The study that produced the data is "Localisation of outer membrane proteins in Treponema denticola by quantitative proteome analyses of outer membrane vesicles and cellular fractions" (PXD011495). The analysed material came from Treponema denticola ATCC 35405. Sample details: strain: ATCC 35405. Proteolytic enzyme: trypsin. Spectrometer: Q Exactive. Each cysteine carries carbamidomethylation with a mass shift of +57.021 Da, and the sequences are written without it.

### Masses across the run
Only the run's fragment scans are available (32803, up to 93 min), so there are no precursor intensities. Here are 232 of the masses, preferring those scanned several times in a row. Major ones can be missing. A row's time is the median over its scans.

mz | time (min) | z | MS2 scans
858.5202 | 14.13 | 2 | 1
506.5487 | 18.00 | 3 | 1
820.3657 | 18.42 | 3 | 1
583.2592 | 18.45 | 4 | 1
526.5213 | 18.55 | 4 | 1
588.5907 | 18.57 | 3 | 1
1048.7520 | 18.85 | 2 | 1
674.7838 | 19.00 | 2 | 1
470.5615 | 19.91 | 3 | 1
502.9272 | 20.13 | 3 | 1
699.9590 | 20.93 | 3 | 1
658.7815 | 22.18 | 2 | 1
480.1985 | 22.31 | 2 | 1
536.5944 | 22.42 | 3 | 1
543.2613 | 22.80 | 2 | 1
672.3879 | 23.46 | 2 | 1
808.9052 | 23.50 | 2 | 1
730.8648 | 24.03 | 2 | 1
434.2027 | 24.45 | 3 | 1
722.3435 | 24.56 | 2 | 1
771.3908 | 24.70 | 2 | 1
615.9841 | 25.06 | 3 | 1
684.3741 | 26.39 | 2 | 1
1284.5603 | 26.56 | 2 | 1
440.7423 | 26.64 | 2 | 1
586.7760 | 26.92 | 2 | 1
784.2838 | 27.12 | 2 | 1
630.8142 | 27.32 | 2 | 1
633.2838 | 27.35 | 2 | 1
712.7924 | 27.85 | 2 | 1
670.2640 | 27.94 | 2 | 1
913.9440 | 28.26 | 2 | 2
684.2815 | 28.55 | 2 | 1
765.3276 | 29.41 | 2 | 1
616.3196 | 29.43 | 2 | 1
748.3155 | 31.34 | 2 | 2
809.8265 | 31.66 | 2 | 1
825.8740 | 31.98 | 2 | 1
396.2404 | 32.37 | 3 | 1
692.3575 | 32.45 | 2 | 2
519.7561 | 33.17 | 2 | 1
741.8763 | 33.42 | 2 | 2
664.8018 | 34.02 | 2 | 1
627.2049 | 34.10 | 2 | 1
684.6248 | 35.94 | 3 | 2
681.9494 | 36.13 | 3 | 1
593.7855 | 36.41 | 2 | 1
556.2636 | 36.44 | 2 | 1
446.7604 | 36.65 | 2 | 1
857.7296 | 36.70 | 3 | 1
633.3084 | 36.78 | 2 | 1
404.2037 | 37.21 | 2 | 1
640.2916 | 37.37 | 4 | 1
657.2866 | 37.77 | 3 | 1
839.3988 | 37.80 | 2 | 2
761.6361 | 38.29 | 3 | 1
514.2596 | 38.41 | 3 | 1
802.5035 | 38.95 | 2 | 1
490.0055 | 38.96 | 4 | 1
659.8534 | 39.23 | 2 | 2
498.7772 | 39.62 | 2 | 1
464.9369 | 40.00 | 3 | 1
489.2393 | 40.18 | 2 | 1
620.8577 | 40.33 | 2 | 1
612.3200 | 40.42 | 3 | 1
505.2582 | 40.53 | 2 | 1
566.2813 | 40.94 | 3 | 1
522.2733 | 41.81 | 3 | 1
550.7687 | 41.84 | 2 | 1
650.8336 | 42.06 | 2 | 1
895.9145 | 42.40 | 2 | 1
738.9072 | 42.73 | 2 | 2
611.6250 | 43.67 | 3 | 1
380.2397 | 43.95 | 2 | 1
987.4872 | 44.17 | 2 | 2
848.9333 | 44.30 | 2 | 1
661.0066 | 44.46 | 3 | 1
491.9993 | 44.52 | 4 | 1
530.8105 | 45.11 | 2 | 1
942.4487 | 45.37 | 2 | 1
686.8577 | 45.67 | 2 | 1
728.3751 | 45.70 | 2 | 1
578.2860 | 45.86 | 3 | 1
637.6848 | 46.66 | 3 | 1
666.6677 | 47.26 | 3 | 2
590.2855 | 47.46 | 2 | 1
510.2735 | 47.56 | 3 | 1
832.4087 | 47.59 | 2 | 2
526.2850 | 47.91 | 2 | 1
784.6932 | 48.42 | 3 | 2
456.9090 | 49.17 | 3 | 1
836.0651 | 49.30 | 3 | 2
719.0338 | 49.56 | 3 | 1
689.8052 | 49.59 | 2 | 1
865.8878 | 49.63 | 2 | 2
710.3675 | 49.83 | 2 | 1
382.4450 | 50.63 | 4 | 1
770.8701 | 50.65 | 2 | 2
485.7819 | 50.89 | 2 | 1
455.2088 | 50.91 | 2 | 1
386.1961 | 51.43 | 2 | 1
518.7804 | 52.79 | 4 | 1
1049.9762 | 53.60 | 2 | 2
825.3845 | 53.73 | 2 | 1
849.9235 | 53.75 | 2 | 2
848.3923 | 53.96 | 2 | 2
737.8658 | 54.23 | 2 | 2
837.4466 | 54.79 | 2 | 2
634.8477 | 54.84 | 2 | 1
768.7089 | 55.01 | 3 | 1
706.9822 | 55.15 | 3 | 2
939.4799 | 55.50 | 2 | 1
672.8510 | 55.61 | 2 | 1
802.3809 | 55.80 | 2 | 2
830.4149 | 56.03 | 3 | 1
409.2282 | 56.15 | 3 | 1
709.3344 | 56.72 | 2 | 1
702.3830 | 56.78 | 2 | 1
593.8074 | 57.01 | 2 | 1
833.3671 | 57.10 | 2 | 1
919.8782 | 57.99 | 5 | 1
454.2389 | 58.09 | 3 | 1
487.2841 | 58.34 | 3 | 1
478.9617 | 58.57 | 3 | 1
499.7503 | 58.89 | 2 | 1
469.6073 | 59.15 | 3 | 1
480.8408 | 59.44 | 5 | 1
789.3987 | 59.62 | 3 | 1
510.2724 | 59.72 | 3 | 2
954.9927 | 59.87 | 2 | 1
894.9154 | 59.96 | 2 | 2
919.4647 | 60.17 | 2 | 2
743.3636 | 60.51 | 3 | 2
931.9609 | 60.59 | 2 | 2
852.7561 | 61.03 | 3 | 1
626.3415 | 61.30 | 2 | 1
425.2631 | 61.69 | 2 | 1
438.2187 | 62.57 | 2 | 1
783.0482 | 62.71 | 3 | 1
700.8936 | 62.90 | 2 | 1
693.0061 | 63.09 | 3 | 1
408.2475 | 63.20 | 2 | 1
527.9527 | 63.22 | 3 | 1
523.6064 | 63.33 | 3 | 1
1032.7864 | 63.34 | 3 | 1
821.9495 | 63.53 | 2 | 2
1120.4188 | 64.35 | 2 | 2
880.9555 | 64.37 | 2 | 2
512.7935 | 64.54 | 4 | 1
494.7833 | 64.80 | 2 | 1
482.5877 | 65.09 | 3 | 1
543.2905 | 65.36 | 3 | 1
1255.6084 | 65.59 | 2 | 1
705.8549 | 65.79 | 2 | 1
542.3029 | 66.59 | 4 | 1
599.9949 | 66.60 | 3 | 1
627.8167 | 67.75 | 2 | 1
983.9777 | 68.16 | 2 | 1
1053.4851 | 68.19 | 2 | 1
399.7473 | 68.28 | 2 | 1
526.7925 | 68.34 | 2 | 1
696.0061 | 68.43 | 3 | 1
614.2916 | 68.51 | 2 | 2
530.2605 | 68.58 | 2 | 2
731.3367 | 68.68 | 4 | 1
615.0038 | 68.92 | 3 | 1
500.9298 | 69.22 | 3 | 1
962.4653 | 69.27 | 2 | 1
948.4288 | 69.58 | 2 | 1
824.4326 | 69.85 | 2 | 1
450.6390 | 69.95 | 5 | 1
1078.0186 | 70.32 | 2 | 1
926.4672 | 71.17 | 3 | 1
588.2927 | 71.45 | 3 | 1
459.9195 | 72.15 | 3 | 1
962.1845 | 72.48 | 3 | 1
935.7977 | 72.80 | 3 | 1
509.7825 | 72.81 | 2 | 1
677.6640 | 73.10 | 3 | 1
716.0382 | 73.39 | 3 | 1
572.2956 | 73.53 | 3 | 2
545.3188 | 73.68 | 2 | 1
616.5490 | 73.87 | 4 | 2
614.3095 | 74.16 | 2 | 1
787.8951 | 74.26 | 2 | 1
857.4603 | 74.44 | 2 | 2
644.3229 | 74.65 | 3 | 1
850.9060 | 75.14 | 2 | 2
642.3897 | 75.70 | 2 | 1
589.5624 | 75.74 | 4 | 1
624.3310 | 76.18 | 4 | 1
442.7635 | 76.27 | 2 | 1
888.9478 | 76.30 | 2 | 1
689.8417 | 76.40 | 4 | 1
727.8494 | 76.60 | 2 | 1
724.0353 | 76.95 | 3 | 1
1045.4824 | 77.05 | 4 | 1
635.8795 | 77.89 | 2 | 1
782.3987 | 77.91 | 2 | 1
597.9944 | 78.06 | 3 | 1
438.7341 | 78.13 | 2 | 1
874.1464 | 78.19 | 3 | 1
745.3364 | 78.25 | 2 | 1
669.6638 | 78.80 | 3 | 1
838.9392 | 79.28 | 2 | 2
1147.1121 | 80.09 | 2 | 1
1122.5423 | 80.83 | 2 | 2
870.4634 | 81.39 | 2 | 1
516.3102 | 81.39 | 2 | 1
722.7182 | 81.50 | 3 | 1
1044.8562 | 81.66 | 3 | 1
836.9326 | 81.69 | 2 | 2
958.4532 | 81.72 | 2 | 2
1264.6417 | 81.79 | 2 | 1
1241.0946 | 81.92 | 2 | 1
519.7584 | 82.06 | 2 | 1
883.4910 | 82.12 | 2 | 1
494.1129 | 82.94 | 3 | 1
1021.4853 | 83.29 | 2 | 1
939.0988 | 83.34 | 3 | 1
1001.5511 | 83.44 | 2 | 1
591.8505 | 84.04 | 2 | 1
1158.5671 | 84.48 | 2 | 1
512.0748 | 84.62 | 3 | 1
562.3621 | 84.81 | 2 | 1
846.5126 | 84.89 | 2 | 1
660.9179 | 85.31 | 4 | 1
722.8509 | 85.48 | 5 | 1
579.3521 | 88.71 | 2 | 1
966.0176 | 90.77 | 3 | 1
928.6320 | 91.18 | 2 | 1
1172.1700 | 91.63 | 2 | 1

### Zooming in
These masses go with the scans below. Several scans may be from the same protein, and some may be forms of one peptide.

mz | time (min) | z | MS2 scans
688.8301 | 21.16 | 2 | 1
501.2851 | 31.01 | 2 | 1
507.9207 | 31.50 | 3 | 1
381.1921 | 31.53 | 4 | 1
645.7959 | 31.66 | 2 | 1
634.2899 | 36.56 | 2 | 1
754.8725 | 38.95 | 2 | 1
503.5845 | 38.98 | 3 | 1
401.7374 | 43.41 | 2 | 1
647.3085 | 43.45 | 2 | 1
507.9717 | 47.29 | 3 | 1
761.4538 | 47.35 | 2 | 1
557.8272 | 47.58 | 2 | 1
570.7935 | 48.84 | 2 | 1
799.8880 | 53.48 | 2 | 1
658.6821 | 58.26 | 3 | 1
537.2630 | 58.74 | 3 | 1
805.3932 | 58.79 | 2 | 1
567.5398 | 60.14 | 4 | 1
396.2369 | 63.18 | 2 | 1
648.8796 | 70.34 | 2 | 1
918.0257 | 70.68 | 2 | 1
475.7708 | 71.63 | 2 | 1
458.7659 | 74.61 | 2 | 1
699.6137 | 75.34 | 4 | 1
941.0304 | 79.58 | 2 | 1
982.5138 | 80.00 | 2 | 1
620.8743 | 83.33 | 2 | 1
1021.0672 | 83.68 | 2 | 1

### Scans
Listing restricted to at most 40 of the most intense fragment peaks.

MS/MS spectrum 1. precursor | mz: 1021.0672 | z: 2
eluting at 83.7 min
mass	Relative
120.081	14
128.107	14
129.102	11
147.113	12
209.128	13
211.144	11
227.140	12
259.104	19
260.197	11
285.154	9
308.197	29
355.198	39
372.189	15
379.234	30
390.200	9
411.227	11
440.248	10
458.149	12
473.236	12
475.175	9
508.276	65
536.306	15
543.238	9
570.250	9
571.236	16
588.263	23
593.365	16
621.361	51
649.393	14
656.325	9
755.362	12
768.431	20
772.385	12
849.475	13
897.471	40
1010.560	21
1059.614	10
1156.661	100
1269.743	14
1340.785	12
First choice: DTSGNLLALPPIAEIFELK
How sure: 0.99
Fragment assignments:
| m/z | ion |
|---|---|
| 147.113 | y1+ |
| 260.197 | y2+ |
| 536.306 | y4+ |
| 649.393 | y5+ |
| 849.475 | y7+ |
| 1059.614 | y9+ |
| 1156.661 | y10+ |
| 1269.743 | y11+ |
| 1340.785 | y12+ |
| 475.175 | b5+ |
| 588.263 | b6+ |
| 772.385 | b8+ |
| 129.102 | y1-H2O+ |
| 458.149 | b5-NH3+ |
| 570.250 | b6-H2O+ |
| 571.236 | b6-NH3+ |
| 755.362 | b8-NH3+ |
| 259.104 | int. SGN |
| 285.154 | int. GNL |
| 308.197 | int. LPP |
| 372.189 | int. SGNL |
| 379.234 | int. ALPP |
| 390.200 | int. EIF |
| 411.227 | int. PIAE |
| 508.276 | int. PPIAE |
| 621.361 | int. PPIAEI |
| 120.081 | Imm-F |

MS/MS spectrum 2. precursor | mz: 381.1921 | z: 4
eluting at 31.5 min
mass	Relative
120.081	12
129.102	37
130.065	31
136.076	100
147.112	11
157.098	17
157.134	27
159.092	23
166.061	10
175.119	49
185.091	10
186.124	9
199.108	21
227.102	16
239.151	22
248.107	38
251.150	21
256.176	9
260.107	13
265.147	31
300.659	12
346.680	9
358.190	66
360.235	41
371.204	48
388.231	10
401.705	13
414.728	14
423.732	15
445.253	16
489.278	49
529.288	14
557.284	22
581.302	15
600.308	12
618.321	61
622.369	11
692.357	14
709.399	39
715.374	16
First choice: VRDWYSPEEGKR
How sure: 0.99
Fragment assignments:
| m/z | ion |
|---|---|
| 175.119 | y1+ |
| 360.235 | y3+ |
| 489.278 | y4+ |
| 618.321 | y5+ |
| 715.374 | y6+ |
| 358.190 | y6++ |
| 401.705 | y7++ |
| 256.176 | b2+ |
| 371.204 | b3+ |
| 557.284 | b4+ |
| 600.308 | y5-H2O+ |
| 300.659 | y5-H2O++ |
| 239.151 | b2-NH3+ |
| 120.081 | b2-NH3++ |
| 529.288 | a4+ |
| 157.098 | int. SP-CO |
| 185.091 | int. SP |
| 186.124 | int. GK |
| 199.108 | int. PE-CO |
| 227.102 | int. PE |
| 136.076 | Imm-Y |
| 159.092 | Imm-W |

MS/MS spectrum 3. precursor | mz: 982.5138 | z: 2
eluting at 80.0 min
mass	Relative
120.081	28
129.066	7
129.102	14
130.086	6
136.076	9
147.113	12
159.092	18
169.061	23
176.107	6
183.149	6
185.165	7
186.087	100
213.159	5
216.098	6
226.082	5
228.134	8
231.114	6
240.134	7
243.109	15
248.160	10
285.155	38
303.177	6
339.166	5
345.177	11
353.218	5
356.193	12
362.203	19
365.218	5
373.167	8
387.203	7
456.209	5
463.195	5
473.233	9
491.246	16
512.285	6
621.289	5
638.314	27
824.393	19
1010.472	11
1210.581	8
First choice: GQVLNQLSLWWFENTK via the M+1 peak
How sure: 0.99
Fragment assignments:
| m/z | ion |
|---|---|
| 147.113 | y1+ |
| 248.160 | y2+ |
| 362.203 | y3+ |
| 491.246 | y4+ |
| 638.314 | y5+ |
| 824.393 | y6+ |
| 1010.472 | y7+ |
| 1210.581 | y9+ |
| 186.087 | b2+ |
| 285.155 | b3+ |
| 512.285 | b5+ |
| 129.102 | y1-H2O+ |
| 130.086 | y1-NH3+ |
| 345.177 | y3-NH3+ |
| 473.233 | y4-H2O+ |
| 621.289 | y5-NH3+ |
| 169.061 | b2-NH3+ |
| 185.165 | int. VL-CO |
| 213.159 | int. VL |
| 216.098 | int. NT |
| 228.134 | int. QV |
| 243.109 | int. NQ |
| 356.193 | int. LNQ |
| 373.167 | int. WW |
| 387.203 | int. SLW |
| 463.195 | int. WFE |
| 120.081 | Imm-F |
| 159.092 | Imm-W |

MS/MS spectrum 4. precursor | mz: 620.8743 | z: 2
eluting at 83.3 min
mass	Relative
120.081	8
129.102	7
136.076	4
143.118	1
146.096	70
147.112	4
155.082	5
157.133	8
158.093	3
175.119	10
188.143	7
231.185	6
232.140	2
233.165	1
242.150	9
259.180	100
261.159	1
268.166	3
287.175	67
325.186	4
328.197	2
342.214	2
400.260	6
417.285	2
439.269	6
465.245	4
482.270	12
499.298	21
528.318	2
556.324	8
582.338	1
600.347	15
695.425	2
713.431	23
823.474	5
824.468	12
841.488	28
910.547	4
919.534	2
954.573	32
First choice: (+26)-IFIQLTPGLGR
How sure: 0.85
Fragment assignments:
| m/z | ion |
|---|---|
| 175.119 | y1+ |
| 232.140 | y2+ |
| 499.298 | y5+ |
| 600.347 | y6+ |
| 713.431 | y7+ |
| 841.488 | y8+ |
| 954.573 | y9+ |
| 287.175 | b2+ |
| 400.260 | b3+ |
| 528.318 | b4+ |
| 158.093 | y1-NH3+ |
| 328.197 | y3-NH3+ |
| 482.270 | y5-NH3+ |
| 582.338 | y6-H2O+ |
| 695.425 | y7-H2O+ |
| 823.474 | y8-H2O+ |
| 824.468 | y8-NH3+ |
| 259.180 | a2+ |
| 155.082 | int. PG |
| 233.165 | int. FI-CO |
| 242.150 | int. IQ |
| 261.159 | int. FI |
| 268.166 | int. PGL |
| 325.186 | int. PGLG |
| 120.081 | Imm-F |

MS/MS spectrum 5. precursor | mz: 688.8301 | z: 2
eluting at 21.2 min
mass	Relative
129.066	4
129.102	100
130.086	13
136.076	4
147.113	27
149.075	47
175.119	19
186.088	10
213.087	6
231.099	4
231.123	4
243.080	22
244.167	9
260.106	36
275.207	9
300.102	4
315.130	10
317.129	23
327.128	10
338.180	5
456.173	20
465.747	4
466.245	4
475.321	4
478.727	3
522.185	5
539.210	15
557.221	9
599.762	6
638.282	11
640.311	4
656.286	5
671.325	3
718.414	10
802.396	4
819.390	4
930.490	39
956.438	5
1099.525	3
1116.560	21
First choice: MQGEPDNETVKK via the M+1 peak
How sure: 0.99
Fragment assignments:
| m/z | ion |
|---|---|
| 147.113 | y1+ |
| 275.207 | y2+ |
| 475.321 | y4+ |
| 718.414 | y6+ |
| 930.490 | y8+ |
| 465.747 | y8++ |
| 1116.560 | y10+ |
| 260.106 | b2+ |
| 317.129 | b3+ |
| 129.102 | y1-H2O+ |
| 130.086 | y1-NH3+ |
| 1099.525 | y10-NH3+ |
| 243.080 | b2-NH3+ |
| 300.102 | b3-NH3+ |
| 315.130 | int. QGE |
| 327.128 | int. PDN |
| 456.173 | int. EPDN |
| 557.221 | int. PDNET |
| 656.286 | int. PDNETV |
| 466.245 | y8++ isotope |

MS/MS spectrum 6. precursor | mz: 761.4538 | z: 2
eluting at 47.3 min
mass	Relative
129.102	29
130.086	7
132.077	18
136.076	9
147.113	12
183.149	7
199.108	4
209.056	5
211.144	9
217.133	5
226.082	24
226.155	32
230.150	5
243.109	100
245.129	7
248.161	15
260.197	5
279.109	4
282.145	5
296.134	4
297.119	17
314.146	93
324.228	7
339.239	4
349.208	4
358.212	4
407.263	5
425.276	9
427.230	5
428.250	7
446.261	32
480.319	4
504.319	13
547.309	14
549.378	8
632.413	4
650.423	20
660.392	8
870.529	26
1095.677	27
First choice: NQALPKPIITPTTK
How sure: 0.99
Fragment assignments:
| m/z | ion |
|---|---|
| 147.113 | y1+ |
| 248.161 | y2+ |
| 349.208 | y3+ |
| 446.261 | y4+ |
| 547.309 | y5+ |
| 660.392 | y6+ |
| 870.529 | y8+ |
| 1095.677 | y10+ |
| 243.109 | b2+ |
| 314.146 | b3+ |
| 427.230 | b4+ |
| 129.102 | y1-H2O+ |
| 130.086 | y1-NH3+ |
| 230.150 | y2-H2O+ |
| 428.250 | y4-H2O+ |
| 226.082 | b2-NH3+ |
| 296.134 | b3-H2O+ |
| 297.119 | b3-NH3+ |
| 183.149 | int. LP-CO |
| 199.108 | int. TP |
| 211.144 | int. LP |
| 226.155 | int. PK |
| 324.228 | int. PII |
| 339.239 | int. LPK |
| 425.276 | int. PIIT |
| 549.378 | int. PKPII |
| 650.423 | int. PKPIIT |

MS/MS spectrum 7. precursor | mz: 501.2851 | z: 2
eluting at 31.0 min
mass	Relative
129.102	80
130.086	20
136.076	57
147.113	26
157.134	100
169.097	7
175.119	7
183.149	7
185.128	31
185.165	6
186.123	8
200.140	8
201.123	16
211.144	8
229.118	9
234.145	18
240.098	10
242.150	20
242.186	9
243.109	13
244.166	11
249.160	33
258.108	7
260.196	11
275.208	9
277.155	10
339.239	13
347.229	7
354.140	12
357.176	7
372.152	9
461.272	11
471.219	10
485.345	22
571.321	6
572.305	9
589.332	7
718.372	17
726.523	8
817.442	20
First choice: AIVEQNISK
How sure: 0.99
Fragment assignments:
| m/z | ion |
|---|---|
| 147.113 | y1+ |
| 234.145 | y2+ |
| 347.229 | y3+ |
| 461.272 | y4+ |
| 589.332 | y5+ |
| 718.372 | y6+ |
| 817.442 | y7+ |
| 185.128 | b2+ |
| 129.102 | y1-H2O+ |
| 130.086 | y1-NH3+ |
| 571.321 | y5-H2O+ |
| 572.305 | y5-NH3+ |
| 157.134 | a2+ |
| 354.140 | int. EQN-H2O |
| 357.176 | int. VEQ |
| 372.152 | int. EQN |
| 471.219 | int. VEQN |

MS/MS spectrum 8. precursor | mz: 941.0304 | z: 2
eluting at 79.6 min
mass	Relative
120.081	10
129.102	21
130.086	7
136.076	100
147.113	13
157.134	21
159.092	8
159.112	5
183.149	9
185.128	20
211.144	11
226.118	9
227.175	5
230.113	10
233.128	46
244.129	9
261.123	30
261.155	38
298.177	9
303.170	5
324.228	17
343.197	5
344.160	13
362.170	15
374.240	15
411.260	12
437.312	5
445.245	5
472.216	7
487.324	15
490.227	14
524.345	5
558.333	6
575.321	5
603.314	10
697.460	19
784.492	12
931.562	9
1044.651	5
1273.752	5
First choice: ALYPYTQLFSPILINK
How sure: 0.99
Fragment assignments:
| m/z | ion |
|---|---|
| 147.113 | y1+ |
| 261.155 | y2+ |
| 374.240 | y3+ |
| 487.324 | y4+ |
| 697.460 | y6+ |
| 784.492 | y7+ |
| 931.562 | y8+ |
| 1044.651 | y9+ |
| 1273.752 | y11+ |
| 185.128 | b2+ |
| 445.245 | b4+ |
| 129.102 | y1-H2O+ |
| 130.086 | y1-NH3+ |
| 244.129 | y2-NH3+ |
| 157.134 | a2+ |
| 183.149 | int. PI-CO |
| 211.144 | int. PI |
| 227.175 | int. IL |
| 230.113 | int. TQ |
| 233.128 | int. YP-CO |
| 261.123 | int. YP |
| 298.177 | int. SPI |
| 324.228 | int. PIL |
| 343.197 | int. TQL |
| 344.160 | int. PYT-H2O |
| 362.170 | int. PYT |
| 411.260 | int. SPIL |
| 437.312 | int. PILI |
| 490.227 | int. PYTQ |
| 603.314 | int. PYTQL |
| 120.081 | Imm-F |
| 136.076 | Imm-Y |

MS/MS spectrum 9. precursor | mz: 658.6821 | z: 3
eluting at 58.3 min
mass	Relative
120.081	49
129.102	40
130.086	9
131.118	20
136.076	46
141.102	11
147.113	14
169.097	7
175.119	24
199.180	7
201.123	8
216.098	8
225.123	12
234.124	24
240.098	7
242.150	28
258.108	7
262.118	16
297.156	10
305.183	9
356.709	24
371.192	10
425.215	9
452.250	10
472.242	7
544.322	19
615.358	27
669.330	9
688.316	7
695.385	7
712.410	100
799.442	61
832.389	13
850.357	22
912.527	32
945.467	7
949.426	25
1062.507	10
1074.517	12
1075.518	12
First choice: NFSEKDEVILSPAQQIR
How sure: 0.99
Fragment assignments:
| m/z | ion |
|---|---|
| 175.119 | y1+ |
| 544.322 | y4+ |
| 615.358 | y5+ |
| 712.410 | y6+ |
| 356.709 | y6++ |
| 799.442 | y7+ |
| 912.527 | y8+ |
| 262.118 | b2+ |
| 850.357 | b7+ |
| 949.426 | b8+ |
| 1062.507 | b9+ |
| 695.385 | y6-NH3+ |
| 234.124 | a2+ |
| 141.102 | int. PA-CO |
| 169.097 | int. PA |
| 201.123 | int. LS |
| 242.150 | int. QI |
| 297.156 | int. PAQ |
| 425.215 | int. PAQQ |
| 472.242 | int. KDEV |
| 120.081 | Imm-F |

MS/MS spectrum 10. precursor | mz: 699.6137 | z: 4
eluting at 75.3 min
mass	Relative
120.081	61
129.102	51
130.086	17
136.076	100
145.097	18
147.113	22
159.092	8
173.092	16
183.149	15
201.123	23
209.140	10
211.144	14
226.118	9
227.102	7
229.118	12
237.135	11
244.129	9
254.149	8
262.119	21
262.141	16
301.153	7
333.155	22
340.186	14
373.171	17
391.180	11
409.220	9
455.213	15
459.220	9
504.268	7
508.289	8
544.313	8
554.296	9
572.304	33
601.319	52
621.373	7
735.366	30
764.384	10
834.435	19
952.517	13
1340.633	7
First choice: no confident match

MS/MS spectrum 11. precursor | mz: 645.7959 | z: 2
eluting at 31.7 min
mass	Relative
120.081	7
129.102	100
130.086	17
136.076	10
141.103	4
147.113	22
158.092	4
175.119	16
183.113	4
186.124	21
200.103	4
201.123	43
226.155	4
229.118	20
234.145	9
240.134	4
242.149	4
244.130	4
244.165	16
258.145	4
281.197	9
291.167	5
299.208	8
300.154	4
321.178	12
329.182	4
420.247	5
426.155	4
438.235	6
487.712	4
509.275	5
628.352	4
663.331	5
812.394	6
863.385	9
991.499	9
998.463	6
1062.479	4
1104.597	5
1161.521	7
First choice: DLAQGCHAFGSK
How sure: 0.99
Fragment assignments:
| m/z | ion |
|---|---|
| 147.113 | y1+ |
| 234.145 | y2+ |
| 291.167 | y3+ |
| 438.235 | y4+ |
| 509.275 | y5+ |
| 863.385 | y8+ |
| 1062.479 | y10+ |
| 229.118 | b2+ |
| 300.154 | b3+ |
| 129.102 | y1-H2O+ |
| 130.086 | y1-NH3+ |
| 487.712 | y9-NH3++ |
| 201.123 | a2+ |
| 426.155 | int. GCHA |
| 120.081 | Imm-F |

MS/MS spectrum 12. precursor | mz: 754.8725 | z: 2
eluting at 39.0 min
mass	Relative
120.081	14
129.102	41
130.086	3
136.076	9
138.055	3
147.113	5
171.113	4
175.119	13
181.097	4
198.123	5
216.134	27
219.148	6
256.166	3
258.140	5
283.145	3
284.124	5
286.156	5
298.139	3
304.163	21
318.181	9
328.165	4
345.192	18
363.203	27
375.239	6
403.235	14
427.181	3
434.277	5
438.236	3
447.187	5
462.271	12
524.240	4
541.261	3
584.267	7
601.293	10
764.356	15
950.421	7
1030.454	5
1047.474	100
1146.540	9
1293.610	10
First choice: SKFVPGEYPAEER
How sure: 0.99
Fragment assignments:
| m/z | ion |
|---|---|
| 175.119 | y1+ |
| 304.163 | y2+ |
| 601.293 | y5+ |
| 764.356 | y6+ |
| 950.421 | y8+ |
| 1047.474 | y9+ |
| 524.240 | y9++ |
| 1146.540 | y10+ |
| 1293.610 | y11+ |
| 216.134 | b2+ |
| 363.203 | b3+ |
| 462.271 | b4+ |
| 584.267 | y5-NH3+ |
| 1030.454 | y9-NH3+ |
| 198.123 | b2-H2O+ |
| 345.192 | b3-H2O+ |
| 434.277 | a4+ |
| 284.124 | int. PGE |
| 298.139 | int. PAE |
| 375.239 | int. KFV |
| 427.181 | int. PAEE |
| 447.187 | int. PGEY |
| 120.081 | Imm-F |
| 136.076 | Imm-Y |

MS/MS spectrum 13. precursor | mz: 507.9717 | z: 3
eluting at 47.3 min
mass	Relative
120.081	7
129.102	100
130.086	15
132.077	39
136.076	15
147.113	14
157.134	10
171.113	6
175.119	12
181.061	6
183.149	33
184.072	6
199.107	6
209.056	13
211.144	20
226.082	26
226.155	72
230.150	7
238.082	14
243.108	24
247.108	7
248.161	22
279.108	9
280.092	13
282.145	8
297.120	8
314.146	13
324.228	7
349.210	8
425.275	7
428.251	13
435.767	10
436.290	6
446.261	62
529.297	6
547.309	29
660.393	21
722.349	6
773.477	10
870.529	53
Same neutral mass as scan 6, at another charge and at about the same time. The peaks in common include that scan's b3+, y1+, y2+, y3+, y4+, y5+, y6+ and y8+.
First choice: NQALPKPIITPTTK
How sure: 0.99
Fragment assignments:
| m/z | ion |
|---|---|
| 147.113 | y1+ |
| 248.161 | y2+ |
| 349.210 | y3+ |
| 446.261 | y4+ |
| 547.309 | y5+ |
| 660.393 | y6+ |
| 773.477 | y7+ |
| 870.529 | y8+ |
| 435.767 | y8++ |
| 243.108 | b2+ |
| 314.146 | b3+ |
| 129.102 | y1-H2O+ |
| 130.086 | y1-NH3+ |
| 230.150 | y2-H2O+ |
| 428.251 | y4-H2O+ |
| 529.297 | y5-H2O+ |
| 226.082 | b2-NH3+ |
| 297.120 | b3-NH3+ |
| 171.113 | int. TP-CO |
| 183.149 | int. LP-CO |
| 199.107 | int. TP |
| 211.144 | int. LP |
| 226.155 | int. PK |
| 324.228 | int. PII |
| 425.275 | int. PIIT |
| 436.290 | int. LPKP |

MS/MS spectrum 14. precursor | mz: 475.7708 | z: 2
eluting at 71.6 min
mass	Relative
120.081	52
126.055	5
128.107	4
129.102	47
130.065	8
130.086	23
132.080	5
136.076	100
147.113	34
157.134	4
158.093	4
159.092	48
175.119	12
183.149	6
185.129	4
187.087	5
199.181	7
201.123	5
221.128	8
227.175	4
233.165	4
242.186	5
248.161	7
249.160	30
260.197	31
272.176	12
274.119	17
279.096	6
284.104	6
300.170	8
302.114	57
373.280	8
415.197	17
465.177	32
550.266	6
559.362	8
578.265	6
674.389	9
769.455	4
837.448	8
First choice: LYDWIIK
How sure: 0.99
Fragment assignments:
| m/z | ion |
|---|---|
| 147.113 | y1+ |
| 260.197 | y2+ |
| 373.280 | y3+ |
| 559.362 | y4+ |
| 674.389 | y5+ |
| 837.448 | y6+ |
| 578.265 | b4+ |
| 129.102 | y1-H2O+ |
| 130.086 | y1-NH3+ |
| 242.186 | y2-H2O+ |
| 249.160 | a2+ |
| 550.266 | a4+ |
| 199.181 | int. II-CO |
| 227.175 | int. II |
| 272.176 | int. WI-CO |
| 274.119 | int. DW-CO |
| 279.096 | int. YD |
| 300.170 | int. WI |
| 302.114 | int. DW |
| 415.197 | int. DWI |
| 465.177 | int. YDW |
| 136.076 | Imm-Y |
| 159.092 | Imm-W |

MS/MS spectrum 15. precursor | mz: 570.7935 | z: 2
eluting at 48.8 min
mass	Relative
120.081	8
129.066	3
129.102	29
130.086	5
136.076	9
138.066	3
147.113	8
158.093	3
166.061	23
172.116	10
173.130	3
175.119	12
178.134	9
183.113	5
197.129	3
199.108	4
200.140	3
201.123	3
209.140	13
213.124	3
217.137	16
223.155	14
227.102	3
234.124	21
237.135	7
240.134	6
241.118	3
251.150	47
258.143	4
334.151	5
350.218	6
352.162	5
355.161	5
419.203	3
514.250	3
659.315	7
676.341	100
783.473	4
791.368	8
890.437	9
First choice: LHVDPE(me)NFR
How sure: 0.85
Fragment assignments:
| m/z | ion |
|---|---|
| 175.119 | y1+ |
| 676.341 | y5+ |
| 791.368 | y6+ |
| 890.437 | y7+ |
| 514.250 | y8++ |
| 251.150 | b2+ |
| 350.218 | b3+ |
| 158.093 | y1-NH3+ |
| 419.203 | y3-NH3+ |
| 659.315 | y5-NH3+ |
| 223.155 | a2+ |
| 209.140 | int. HV-CO |
| 213.124 | int. PE(me)-CO |
| 237.135 | int. HV |
| 241.118 | int. PE(me) |
| 352.162 | int. HVD |
| 355.161 | int. PE(me)N |
| 120.081 | Imm-F |

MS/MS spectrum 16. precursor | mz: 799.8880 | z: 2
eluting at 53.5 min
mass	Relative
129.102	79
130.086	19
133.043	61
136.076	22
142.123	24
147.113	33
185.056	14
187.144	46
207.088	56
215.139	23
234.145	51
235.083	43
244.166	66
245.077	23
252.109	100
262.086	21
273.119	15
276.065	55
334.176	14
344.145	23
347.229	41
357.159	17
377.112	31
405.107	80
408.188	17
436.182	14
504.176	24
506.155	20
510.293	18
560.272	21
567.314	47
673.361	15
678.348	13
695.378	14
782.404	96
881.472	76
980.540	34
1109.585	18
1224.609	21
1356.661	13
First choice: LTCDEVVSQGYLSK
How sure: 0.99
Fragment assignments:
| m/z | ion |
|---|---|
| 147.113 | y1+ |
| 234.145 | y2+ |
| 347.229 | y3+ |
| 510.293 | y4+ |
| 567.314 | y5+ |
| 695.378 | y6+ |
| 782.404 | y7+ |
| 881.472 | y8+ |
| 980.540 | y9+ |
| 1109.585 | y10+ |
| 1224.609 | y11+ |
| 215.139 | b2+ |
| 129.102 | y1-H2O+ |
| 130.086 | y1-NH3+ |
| 678.348 | y6-NH3+ |
| 357.159 | b3-H2O+ |
| 187.144 | a2+ |
| 245.077 | int. DE |
| 262.086 | int. TC |
| 273.119 | int. SQG |
| 276.065 | int. CD |
| 334.176 | int. GYL |
| 344.145 | int. DEV |
| 377.112 | int. TCD |
| 405.107 | int. CDE |
| 436.182 | int. SQGY |
| 504.176 | int. CDEV |
| 506.155 | int. TCDE |
| 133.043 | Imm-C(cam) |
| 136.076 | Imm-Y |

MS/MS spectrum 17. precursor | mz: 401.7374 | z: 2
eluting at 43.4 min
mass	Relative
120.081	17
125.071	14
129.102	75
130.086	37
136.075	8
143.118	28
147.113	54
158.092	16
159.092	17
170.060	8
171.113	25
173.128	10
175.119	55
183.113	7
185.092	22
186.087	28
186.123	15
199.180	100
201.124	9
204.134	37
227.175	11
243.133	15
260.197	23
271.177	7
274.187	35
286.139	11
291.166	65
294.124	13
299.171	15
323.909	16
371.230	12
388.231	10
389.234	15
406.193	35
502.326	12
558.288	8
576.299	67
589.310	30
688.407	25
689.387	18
First choice: LIGLDSGK
How sure: 0.99
Fragment assignments:
| m/z | ion |
|---|---|
| 147.113 | y1+ |
| 204.134 | y2+ |
| 291.166 | y3+ |
| 406.193 | y4+ |
| 576.299 | y6+ |
| 689.387 | y7+ |
| 227.175 | b2+ |
| 129.102 | y1-H2O+ |
| 130.086 | y1-NH3+ |
| 186.123 | y2-H2O+ |
| 558.288 | y6-H2O+ |
| 199.180 | a2+ |
| 143.118 | int. IG-CO |
| 171.113 | int. IG |
| 286.139 | int. GLD |

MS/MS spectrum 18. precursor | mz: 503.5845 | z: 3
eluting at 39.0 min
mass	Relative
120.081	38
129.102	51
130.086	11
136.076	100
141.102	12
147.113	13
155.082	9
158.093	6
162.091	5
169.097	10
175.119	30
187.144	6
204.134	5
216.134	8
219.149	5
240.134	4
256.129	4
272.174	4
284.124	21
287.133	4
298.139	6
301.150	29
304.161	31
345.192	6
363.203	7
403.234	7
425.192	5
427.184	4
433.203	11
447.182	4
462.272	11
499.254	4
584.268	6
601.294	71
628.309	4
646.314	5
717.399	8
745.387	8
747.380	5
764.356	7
The same neutral mass as scan 12, in a different charge state and at about the same time. The peaks in common include that scan's b2+, b3+, b4+, y1+, y2+, y5+ and y6+.
First choice: SKFVPGEYPAEER
How sure: 0.99
Fragment assignments:
| m/z | ion |
|---|---|
| 175.119 | y1+ |
| 304.161 | y2+ |
| 433.203 | y3+ |
| 601.294 | y5+ |
| 301.150 | y5++ |
| 764.356 | y6+ |
| 216.134 | b2+ |
| 363.203 | b3+ |
| 462.272 | b4+ |
| 745.387 | b7+ |
| 158.093 | y1-NH3+ |
| 287.133 | y2-NH3+ |
| 584.268 | y5-NH3+ |
| 345.192 | b3-H2O+ |
| 141.102 | int. PA-CO |
| 155.082 | int. PG |
| 169.097 | int. PA |
| 284.124 | int. PGE |
| 298.139 | int. PAE |
| 427.184 | int. PAEE |
| 120.081 | Imm-F |
| 136.076 | Imm-Y |

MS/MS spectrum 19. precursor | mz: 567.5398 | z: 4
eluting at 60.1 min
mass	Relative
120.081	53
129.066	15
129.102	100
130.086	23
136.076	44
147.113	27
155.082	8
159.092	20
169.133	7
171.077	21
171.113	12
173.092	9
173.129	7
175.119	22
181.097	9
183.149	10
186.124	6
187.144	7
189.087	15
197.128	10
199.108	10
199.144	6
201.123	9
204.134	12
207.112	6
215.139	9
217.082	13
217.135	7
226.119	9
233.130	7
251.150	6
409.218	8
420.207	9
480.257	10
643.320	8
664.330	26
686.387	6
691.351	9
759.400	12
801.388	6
First choice: TDPTIKNNPPSWIHPFGTDK via the M+2 peak
How sure: 0.90
Fragment assignments:
| m/z | ion |
|---|---|
| 147.113 | y1+ |
| 420.207 | y4+ |
| 664.330 | y6+ |
| 801.388 | y7+ |
| 691.351 | y12++ |
| 217.082 | b2+ |
| 129.102 | y1-H2O+ |
| 130.086 | y1-NH3+ |
| 173.092 | y3-H2O++ |
| 189.087 | a2+ |
| 120.081 | Imm-F |
| 159.092 | Imm-W |

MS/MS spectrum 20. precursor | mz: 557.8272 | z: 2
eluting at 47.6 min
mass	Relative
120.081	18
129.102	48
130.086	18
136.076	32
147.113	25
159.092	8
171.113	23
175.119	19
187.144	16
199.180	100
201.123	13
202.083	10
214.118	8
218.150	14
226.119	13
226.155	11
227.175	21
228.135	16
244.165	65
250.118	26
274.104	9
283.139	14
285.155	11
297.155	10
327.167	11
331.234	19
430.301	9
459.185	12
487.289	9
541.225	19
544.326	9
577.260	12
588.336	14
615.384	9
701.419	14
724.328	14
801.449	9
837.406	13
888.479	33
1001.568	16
First choice: IGGSVITGSVPK
How sure: 0.99
Fragment assignments:
| m/z | ion |
|---|---|
| 147.113 | y1+ |
| 244.165 | y2+ |
| 487.289 | y5+ |
| 588.336 | y6+ |
| 701.419 | y7+ |
| 1001.568 | y11+ |
| 171.113 | b2+ |
| 228.135 | b3+ |
| 129.102 | y1-H2O+ |
| 130.086 | y1-NH3+ |
| 226.155 | y2-H2O+ |
| 297.155 | b4-H2O+ |
| 202.083 | int. GGS |

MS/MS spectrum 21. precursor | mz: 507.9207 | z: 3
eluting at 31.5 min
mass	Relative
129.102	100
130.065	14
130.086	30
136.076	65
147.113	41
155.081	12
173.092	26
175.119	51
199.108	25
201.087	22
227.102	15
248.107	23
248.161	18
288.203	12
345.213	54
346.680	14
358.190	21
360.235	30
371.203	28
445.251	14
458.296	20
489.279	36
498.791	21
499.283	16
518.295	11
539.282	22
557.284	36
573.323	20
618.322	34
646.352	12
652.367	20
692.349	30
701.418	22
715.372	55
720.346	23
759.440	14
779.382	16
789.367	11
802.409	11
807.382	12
Same neutral mass as scan 2, at another charge and at about the same time. The peaks in common include that scan's b3+, b4+, y1+, y3+, y4+, y5+, y6+ and y6++.
First choice: VRDWYSPEEGKR
How sure: 0.99
Fragment assignments:
| m/z | ion |
|---|---|
| 175.119 | y1+ |
| 360.235 | y3+ |
| 489.279 | y4+ |
| 618.322 | y5+ |
| 715.372 | y6+ |
| 358.190 | y6++ |
| 802.409 | y7+ |
| 371.203 | b3+ |
| 557.284 | b4+ |
| 720.346 | b5+ |
| 807.382 | b6+ |
| 789.367 | b6-H2O+ |
| 692.349 | a5+ |
| 779.382 | a6+ |
| 199.108 | int. PE-CO |
| 227.102 | int. PE |
| 136.076 | Imm-Y |

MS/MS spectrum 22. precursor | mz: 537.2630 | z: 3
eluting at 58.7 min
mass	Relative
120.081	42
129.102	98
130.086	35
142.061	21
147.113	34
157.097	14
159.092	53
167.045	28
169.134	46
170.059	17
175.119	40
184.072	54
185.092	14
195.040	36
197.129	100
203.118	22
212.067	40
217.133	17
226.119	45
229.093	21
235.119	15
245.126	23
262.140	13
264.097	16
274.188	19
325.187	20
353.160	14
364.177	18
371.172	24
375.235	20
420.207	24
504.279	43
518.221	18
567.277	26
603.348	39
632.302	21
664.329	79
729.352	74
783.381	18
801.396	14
First choice: NNPPSWIHPFGTDK
How sure: 0.99
Fragment assignments:
| m/z | ion |
|---|---|
| 147.113 | y1+ |
| 262.140 | y2+ |
| 420.207 | y4+ |
| 567.277 | y5+ |
| 664.329 | y6+ |
| 801.396 | y7+ |
| 229.093 | b2+ |
| 129.102 | y1-H2O+ |
| 130.086 | y1-NH3+ |
| 783.381 | y7-H2O+ |
| 212.067 | b2-NH3+ |
| 353.160 | int. PSW-H2O |
| 371.172 | int. PSW |
| 518.221 | int. PFGTD |
| 120.081 | Imm-F |
| 159.092 | Imm-W |

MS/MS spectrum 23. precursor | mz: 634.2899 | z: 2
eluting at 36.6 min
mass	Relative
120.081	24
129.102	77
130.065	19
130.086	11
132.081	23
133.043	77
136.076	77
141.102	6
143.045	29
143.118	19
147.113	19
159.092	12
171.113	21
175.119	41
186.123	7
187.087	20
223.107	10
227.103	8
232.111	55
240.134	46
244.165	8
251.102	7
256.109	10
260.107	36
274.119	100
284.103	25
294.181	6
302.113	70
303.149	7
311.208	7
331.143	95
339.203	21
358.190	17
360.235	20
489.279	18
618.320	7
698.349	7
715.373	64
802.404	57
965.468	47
First choice: DWYSPEEGKR via the M+1 peak
How sure: 0.99
Fragment assignments:
| m/z | ion |
|---|---|
| 175.119 | y1+ |
| 360.235 | y3+ |
| 489.279 | y4+ |
| 618.320 | y5+ |
| 715.373 | y6+ |
| 358.190 | y6++ |
| 802.404 | y7+ |
| 965.468 | y8+ |
| 302.113 | b2+ |
| 698.349 | y6-NH3+ |
| 284.103 | b2-H2O+ |
| 274.119 | a2+ |
| 186.123 | int. GK |
| 223.107 | int. YS-CO |
| 227.103 | int. PE |
| 251.102 | int. YS |
| 136.076 | Imm-Y |
| 159.092 | Imm-W |

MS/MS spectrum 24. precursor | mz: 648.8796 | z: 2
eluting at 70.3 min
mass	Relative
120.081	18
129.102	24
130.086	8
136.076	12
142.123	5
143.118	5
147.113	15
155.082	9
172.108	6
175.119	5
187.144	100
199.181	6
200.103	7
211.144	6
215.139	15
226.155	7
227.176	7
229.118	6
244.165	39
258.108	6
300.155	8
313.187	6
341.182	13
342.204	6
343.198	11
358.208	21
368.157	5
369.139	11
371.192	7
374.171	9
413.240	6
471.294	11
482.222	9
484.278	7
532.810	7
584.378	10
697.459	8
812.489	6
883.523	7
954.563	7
First choice: TIQAADLLLNPK
How sure: 0.99
Fragment assignments:
| m/z | ion |
|---|---|
| 147.113 | y1+ |
| 244.165 | y2+ |
| 358.208 | y3+ |
| 471.294 | y4+ |
| 584.378 | y5+ |
| 697.459 | y6+ |
| 812.489 | y7+ |
| 883.523 | y8+ |
| 954.563 | y9+ |
| 215.139 | b2+ |
| 343.198 | b3+ |
| 129.102 | y1-H2O+ |
| 130.086 | y1-NH3+ |
| 226.155 | y2-H2O+ |
| 341.182 | y3-NH3+ |
| 532.810 | y10-H2O++ |
| 187.144 | a2+ |
| 172.108 | int. QA-CO |
| 199.181 | int. LL-CO |
| 200.103 | int. QA |
| 227.176 | int. LL |
| 229.118 | int. DL |
| 258.108 | int. AAD |
| 300.155 | int. ADL |
| 313.187 | int. IQA |
| 342.204 | int. DLL |
| 371.192 | int. AADL |
| 413.240 | int. ADLL |

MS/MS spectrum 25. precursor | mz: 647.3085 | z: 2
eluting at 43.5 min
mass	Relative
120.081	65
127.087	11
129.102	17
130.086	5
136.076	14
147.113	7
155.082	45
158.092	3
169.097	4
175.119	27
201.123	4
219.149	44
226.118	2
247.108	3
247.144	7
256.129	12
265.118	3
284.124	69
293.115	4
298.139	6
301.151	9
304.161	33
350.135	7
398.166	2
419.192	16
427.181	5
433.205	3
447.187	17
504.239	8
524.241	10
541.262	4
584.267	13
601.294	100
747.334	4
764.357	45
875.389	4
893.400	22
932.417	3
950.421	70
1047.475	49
Compared with scan 12, this peptide measures about 215.13 Da lighter. The peaks in common include that scan's y1+, y2+, y5+, y6+, y8+, y9+ and y9++. Moved by the same mass: scan 12's b4+ to 247.144 (b2+ here).
First choice: FVPGEYPAEER
How sure: 0.99
Fragment assignments:
| m/z | ion |
|---|---|
| 175.119 | y1+ |
| 304.161 | y2+ |
| 433.205 | y3+ |
| 504.239 | y4+ |
| 601.294 | y5+ |
| 301.151 | y5++ |
| 764.357 | y6+ |
| 893.400 | y7+ |
| 950.421 | y8+ |
| 1047.475 | y9+ |
| 524.241 | y9++ |
| 247.144 | b2+ |
| 158.092 | y1-NH3+ |
| 584.267 | y5-NH3+ |
| 747.334 | y6-NH3+ |
| 875.389 | y7-H2O+ |
| 932.417 | y8-H2O+ |
| 219.149 | a2+ |
| 127.087 | int. PG-CO |
| 155.082 | int. PG |
| 169.097 | int. PA |
| 265.118 | int. EY-CO |
| 284.124 | int. PGE |
| 293.115 | int. EY |
| 298.139 | int. PAE |
| 350.135 | int. GEY |
| 427.181 | int. PAEE |
| 447.187 | int. PGEY |
| 120.081 | Imm-F |
| 136.076 | Imm-Y |

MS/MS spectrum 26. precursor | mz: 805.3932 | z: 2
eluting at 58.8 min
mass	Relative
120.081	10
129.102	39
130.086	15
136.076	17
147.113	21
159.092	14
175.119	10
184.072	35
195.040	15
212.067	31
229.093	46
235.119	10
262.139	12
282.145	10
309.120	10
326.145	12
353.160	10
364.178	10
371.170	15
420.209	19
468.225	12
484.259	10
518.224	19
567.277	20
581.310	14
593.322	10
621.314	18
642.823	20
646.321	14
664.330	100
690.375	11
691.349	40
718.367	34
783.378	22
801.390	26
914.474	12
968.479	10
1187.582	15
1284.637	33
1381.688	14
Same neutral mass as scan 22, at another charge and at about the same time. The peaks in common include scan 22's b2+, y1+, y2+, y4+, y5+, y6+ and y7+.
First choice: NNPPSWIHPFGTDK
How sure: 0.99
Fragment assignments:
| m/z | ion |
|---|---|
| 147.113 | y1+ |
| 262.139 | y2+ |
| 420.209 | y4+ |
| 567.277 | y5+ |
| 664.330 | y6+ |
| 801.390 | y7+ |
| 914.474 | y8+ |
| 1187.582 | y10+ |
| 1284.637 | y11+ |
| 642.823 | y11++ |
| 1381.688 | y12+ |
| 691.349 | y12++ |
| 229.093 | b2+ |
| 326.145 | b3+ |
| 129.102 | y1-H2O+ |
| 130.086 | y1-NH3+ |
| 646.321 | y6-H2O+ |
| 783.378 | y7-H2O+ |
| 212.067 | b2-NH3+ |
| 309.120 | b3-NH3+ |
| 235.119 | int. HP |
| 282.145 | int. PPS |
| 353.160 | int. PSW-H2O |
| 371.170 | int. PSW |
| 468.225 | int. PPSW |
| 518.224 | int. PFGTD |
| 581.310 | int. PPSWI |
| 621.314 | int. PSWIH |
| 718.367 | int. PPSWIH |
| 120.081 | Imm-F |
| 159.092 | Imm-W |

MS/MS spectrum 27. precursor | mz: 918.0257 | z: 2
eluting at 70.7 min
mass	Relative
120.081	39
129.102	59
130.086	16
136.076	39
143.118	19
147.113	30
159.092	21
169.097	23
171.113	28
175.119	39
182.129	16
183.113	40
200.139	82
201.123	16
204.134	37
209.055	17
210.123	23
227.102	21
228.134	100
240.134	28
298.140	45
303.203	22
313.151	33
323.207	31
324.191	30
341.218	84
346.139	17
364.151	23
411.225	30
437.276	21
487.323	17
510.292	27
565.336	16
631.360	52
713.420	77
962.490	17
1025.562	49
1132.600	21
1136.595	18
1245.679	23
First choice: unassigned

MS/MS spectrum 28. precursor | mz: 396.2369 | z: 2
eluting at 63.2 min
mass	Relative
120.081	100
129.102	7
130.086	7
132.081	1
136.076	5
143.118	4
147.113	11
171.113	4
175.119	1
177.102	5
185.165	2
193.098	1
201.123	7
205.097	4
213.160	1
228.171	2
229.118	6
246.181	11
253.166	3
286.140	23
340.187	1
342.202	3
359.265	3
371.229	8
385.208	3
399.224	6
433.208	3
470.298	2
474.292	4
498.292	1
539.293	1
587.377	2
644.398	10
First choice: FGLDIVK
How sure: 0.99
Fragment assignments:
| m/z | ion |
|---|---|
| 147.113 | y1+ |
| 246.181 | y2+ |
| 359.265 | y3+ |
| 474.292 | y4+ |
| 587.377 | y5+ |
| 644.398 | y6+ |
| 205.097 | b2+ |
| 433.208 | b4+ |
| 129.102 | y1-H2O+ |
| 130.086 | y1-NH3+ |
| 228.171 | y2-H2O+ |
| 177.102 | a2+ |
| 143.118 | int. GL-CO |
| 171.113 | int. GL |
| 185.165 | int. IV-CO |
| 201.123 | int. LD-CO |
| 213.160 | int. IV |
| 229.118 | int. LD |
| 286.140 | int. GLD |
| 342.202 | int. LDI |
| 399.224 | int. GLDI |
| 120.081 | Imm-F |

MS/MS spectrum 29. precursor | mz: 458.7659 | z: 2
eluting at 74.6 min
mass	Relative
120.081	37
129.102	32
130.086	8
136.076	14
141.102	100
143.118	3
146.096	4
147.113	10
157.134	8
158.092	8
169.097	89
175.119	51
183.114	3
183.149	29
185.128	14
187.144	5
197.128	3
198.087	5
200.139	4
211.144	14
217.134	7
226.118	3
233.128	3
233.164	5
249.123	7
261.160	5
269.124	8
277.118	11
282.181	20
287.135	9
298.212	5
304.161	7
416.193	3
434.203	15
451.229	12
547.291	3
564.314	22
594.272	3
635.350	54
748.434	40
First choice: (+26)-AALALFER
How sure: 0.85
Fragment assignments:
| m/z | ion |
|---|---|
| 175.119 | y1+ |
| 304.161 | y2+ |
| 451.229 | y3+ |
| 564.314 | y4+ |
| 635.350 | y5+ |
| 748.434 | y6+ |
| 169.097 | b2+ |
| 282.181 | b3+ |
| 158.092 | y1-NH3+ |
| 287.135 | y2-NH3+ |
| 434.203 | y3-NH3+ |
| 547.291 | y4-NH3+ |
| 141.102 | a2+ |
| 157.134 | int. AL-CO |
| 185.128 | int. AL |
| 233.164 | int. LF-CO |
| 249.123 | int. FE-CO |
| 261.160 | int. LF |
| 277.118 | int. FE |
| 298.212 | int. LAL |
| 120.081 | Imm-F |

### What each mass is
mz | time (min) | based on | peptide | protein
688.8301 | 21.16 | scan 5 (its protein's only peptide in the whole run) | MQGEPDNETVKK via the M+1 peak | Conserved domain protein (Q73JZ8) (rests on one peptide)
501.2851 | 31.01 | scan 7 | AIVEQNISK | Enoate reductase, putative (Q73KL3)
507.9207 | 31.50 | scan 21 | VRDWYSPEEGKR | purC
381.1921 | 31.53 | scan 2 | VRDWYSPEEGKR | purC
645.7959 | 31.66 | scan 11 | DLAQGCHAFGSK | Enoate reductase, putative (Q73KL3)
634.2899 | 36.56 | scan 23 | DWYSPEEGKR via the M+1 peak | purC
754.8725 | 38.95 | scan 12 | SKFVPGEYPAEER | purC
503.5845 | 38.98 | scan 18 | SKFVPGEYPAEER | purC
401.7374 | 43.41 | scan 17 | LIGLDSGK | Enoate reductase, putative (Q73KL3)
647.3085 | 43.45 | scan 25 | FVPGEYPAEER | purC
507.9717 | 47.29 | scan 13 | NQALPKPIITPTTK | purC
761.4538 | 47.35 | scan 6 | NQALPKPIITPTTK | purC
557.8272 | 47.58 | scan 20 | IGGSVITGSVPK | Enoate reductase, putative (Q73KL3)
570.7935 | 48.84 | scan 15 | LHVDPE(me)NFR | -
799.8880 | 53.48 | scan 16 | LTCDEVVSQGYLSK | purC
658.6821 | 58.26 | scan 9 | NFSEKDEVILSPAQQIR | Oligopeptide/dipeptide ABC transporter, permease protein (F7IVL3)
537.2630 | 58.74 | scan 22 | NNPPSWIHPFGTDK | Oligopeptide/dipeptide ABC transporter, permease protein (F7IVL3)
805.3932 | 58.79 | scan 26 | NNPPSWIHPFGTDK | Oligopeptide/dipeptide ABC transporter, permease protein (F7IVL3)
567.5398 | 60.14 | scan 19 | TDPTIKNNPPSWIHPFGTDK via the M+2 peak | Oligopeptide/dipeptide ABC transporter, permease protein (F7IVL3)
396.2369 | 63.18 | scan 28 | FGLDIVK | Enoate reductase, putative (Q73KL3)
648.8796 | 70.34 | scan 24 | TIQAADLLLNPK | Enoate reductase, putative (Q73KL3)
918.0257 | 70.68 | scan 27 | not assigned | -
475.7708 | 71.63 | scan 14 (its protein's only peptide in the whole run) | LYDWIIK | Conserved domain protein (Q73JZ8) (rests on one peptide)
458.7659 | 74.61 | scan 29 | (+26)-AALALFER | purC
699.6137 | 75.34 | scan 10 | not assigned | -
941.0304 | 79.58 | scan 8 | ALYPYTQLFSPILINK | Enoate reductase, putative (Q73KL3)
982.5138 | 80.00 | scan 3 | GQVLNQLSLWWFENTK via the M+1 peak | purC
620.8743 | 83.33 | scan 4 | (+26)-IFIQLTPGLGR | Enoate reductase, putative (Q73KL3)
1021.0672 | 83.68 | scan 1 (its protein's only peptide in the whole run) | DTSGNLLALPPIAEIFELK | Branched-chain amino acid ABC transporter, permease protein (Q73P46) (rests on one peptide)

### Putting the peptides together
- Scans 2, 3, 6, 12, 13, 16, 18, 21, 23, 25 and 29: 8 peptides of Phosphoribosylaminoimidazole-succinocarboxamide synthase (purC, Q73PW0). These scans cover residues 23-34, 56-71, 136-149, 159-172, 181-188 and 293-305 of its 316 residues.
- Scans 4, 7, 8, 11, 17, 20, 24 and 28: 8 peptides of Enoate reductase, putative (TDE_2205, Q73KL3). These scans cover residues 4-19, 101-123, 215-221, 461-472, 539-550 and 620-636 of its 726 residues.
- Scans 5 and 14: 2 peptides of Conserved domain protein (TDE_2541, Q73JZ8). These scans cover residues 254-260 and 276-287 of its 314 residues.
- Scans 9, 19, 22 and 26: 3 peptides of Oligopeptide/dipeptide ABC transporter, permease protein (TDE_1069, F7IVL3). These scans cover residues 8-24 and 64-83 of its 338 residues.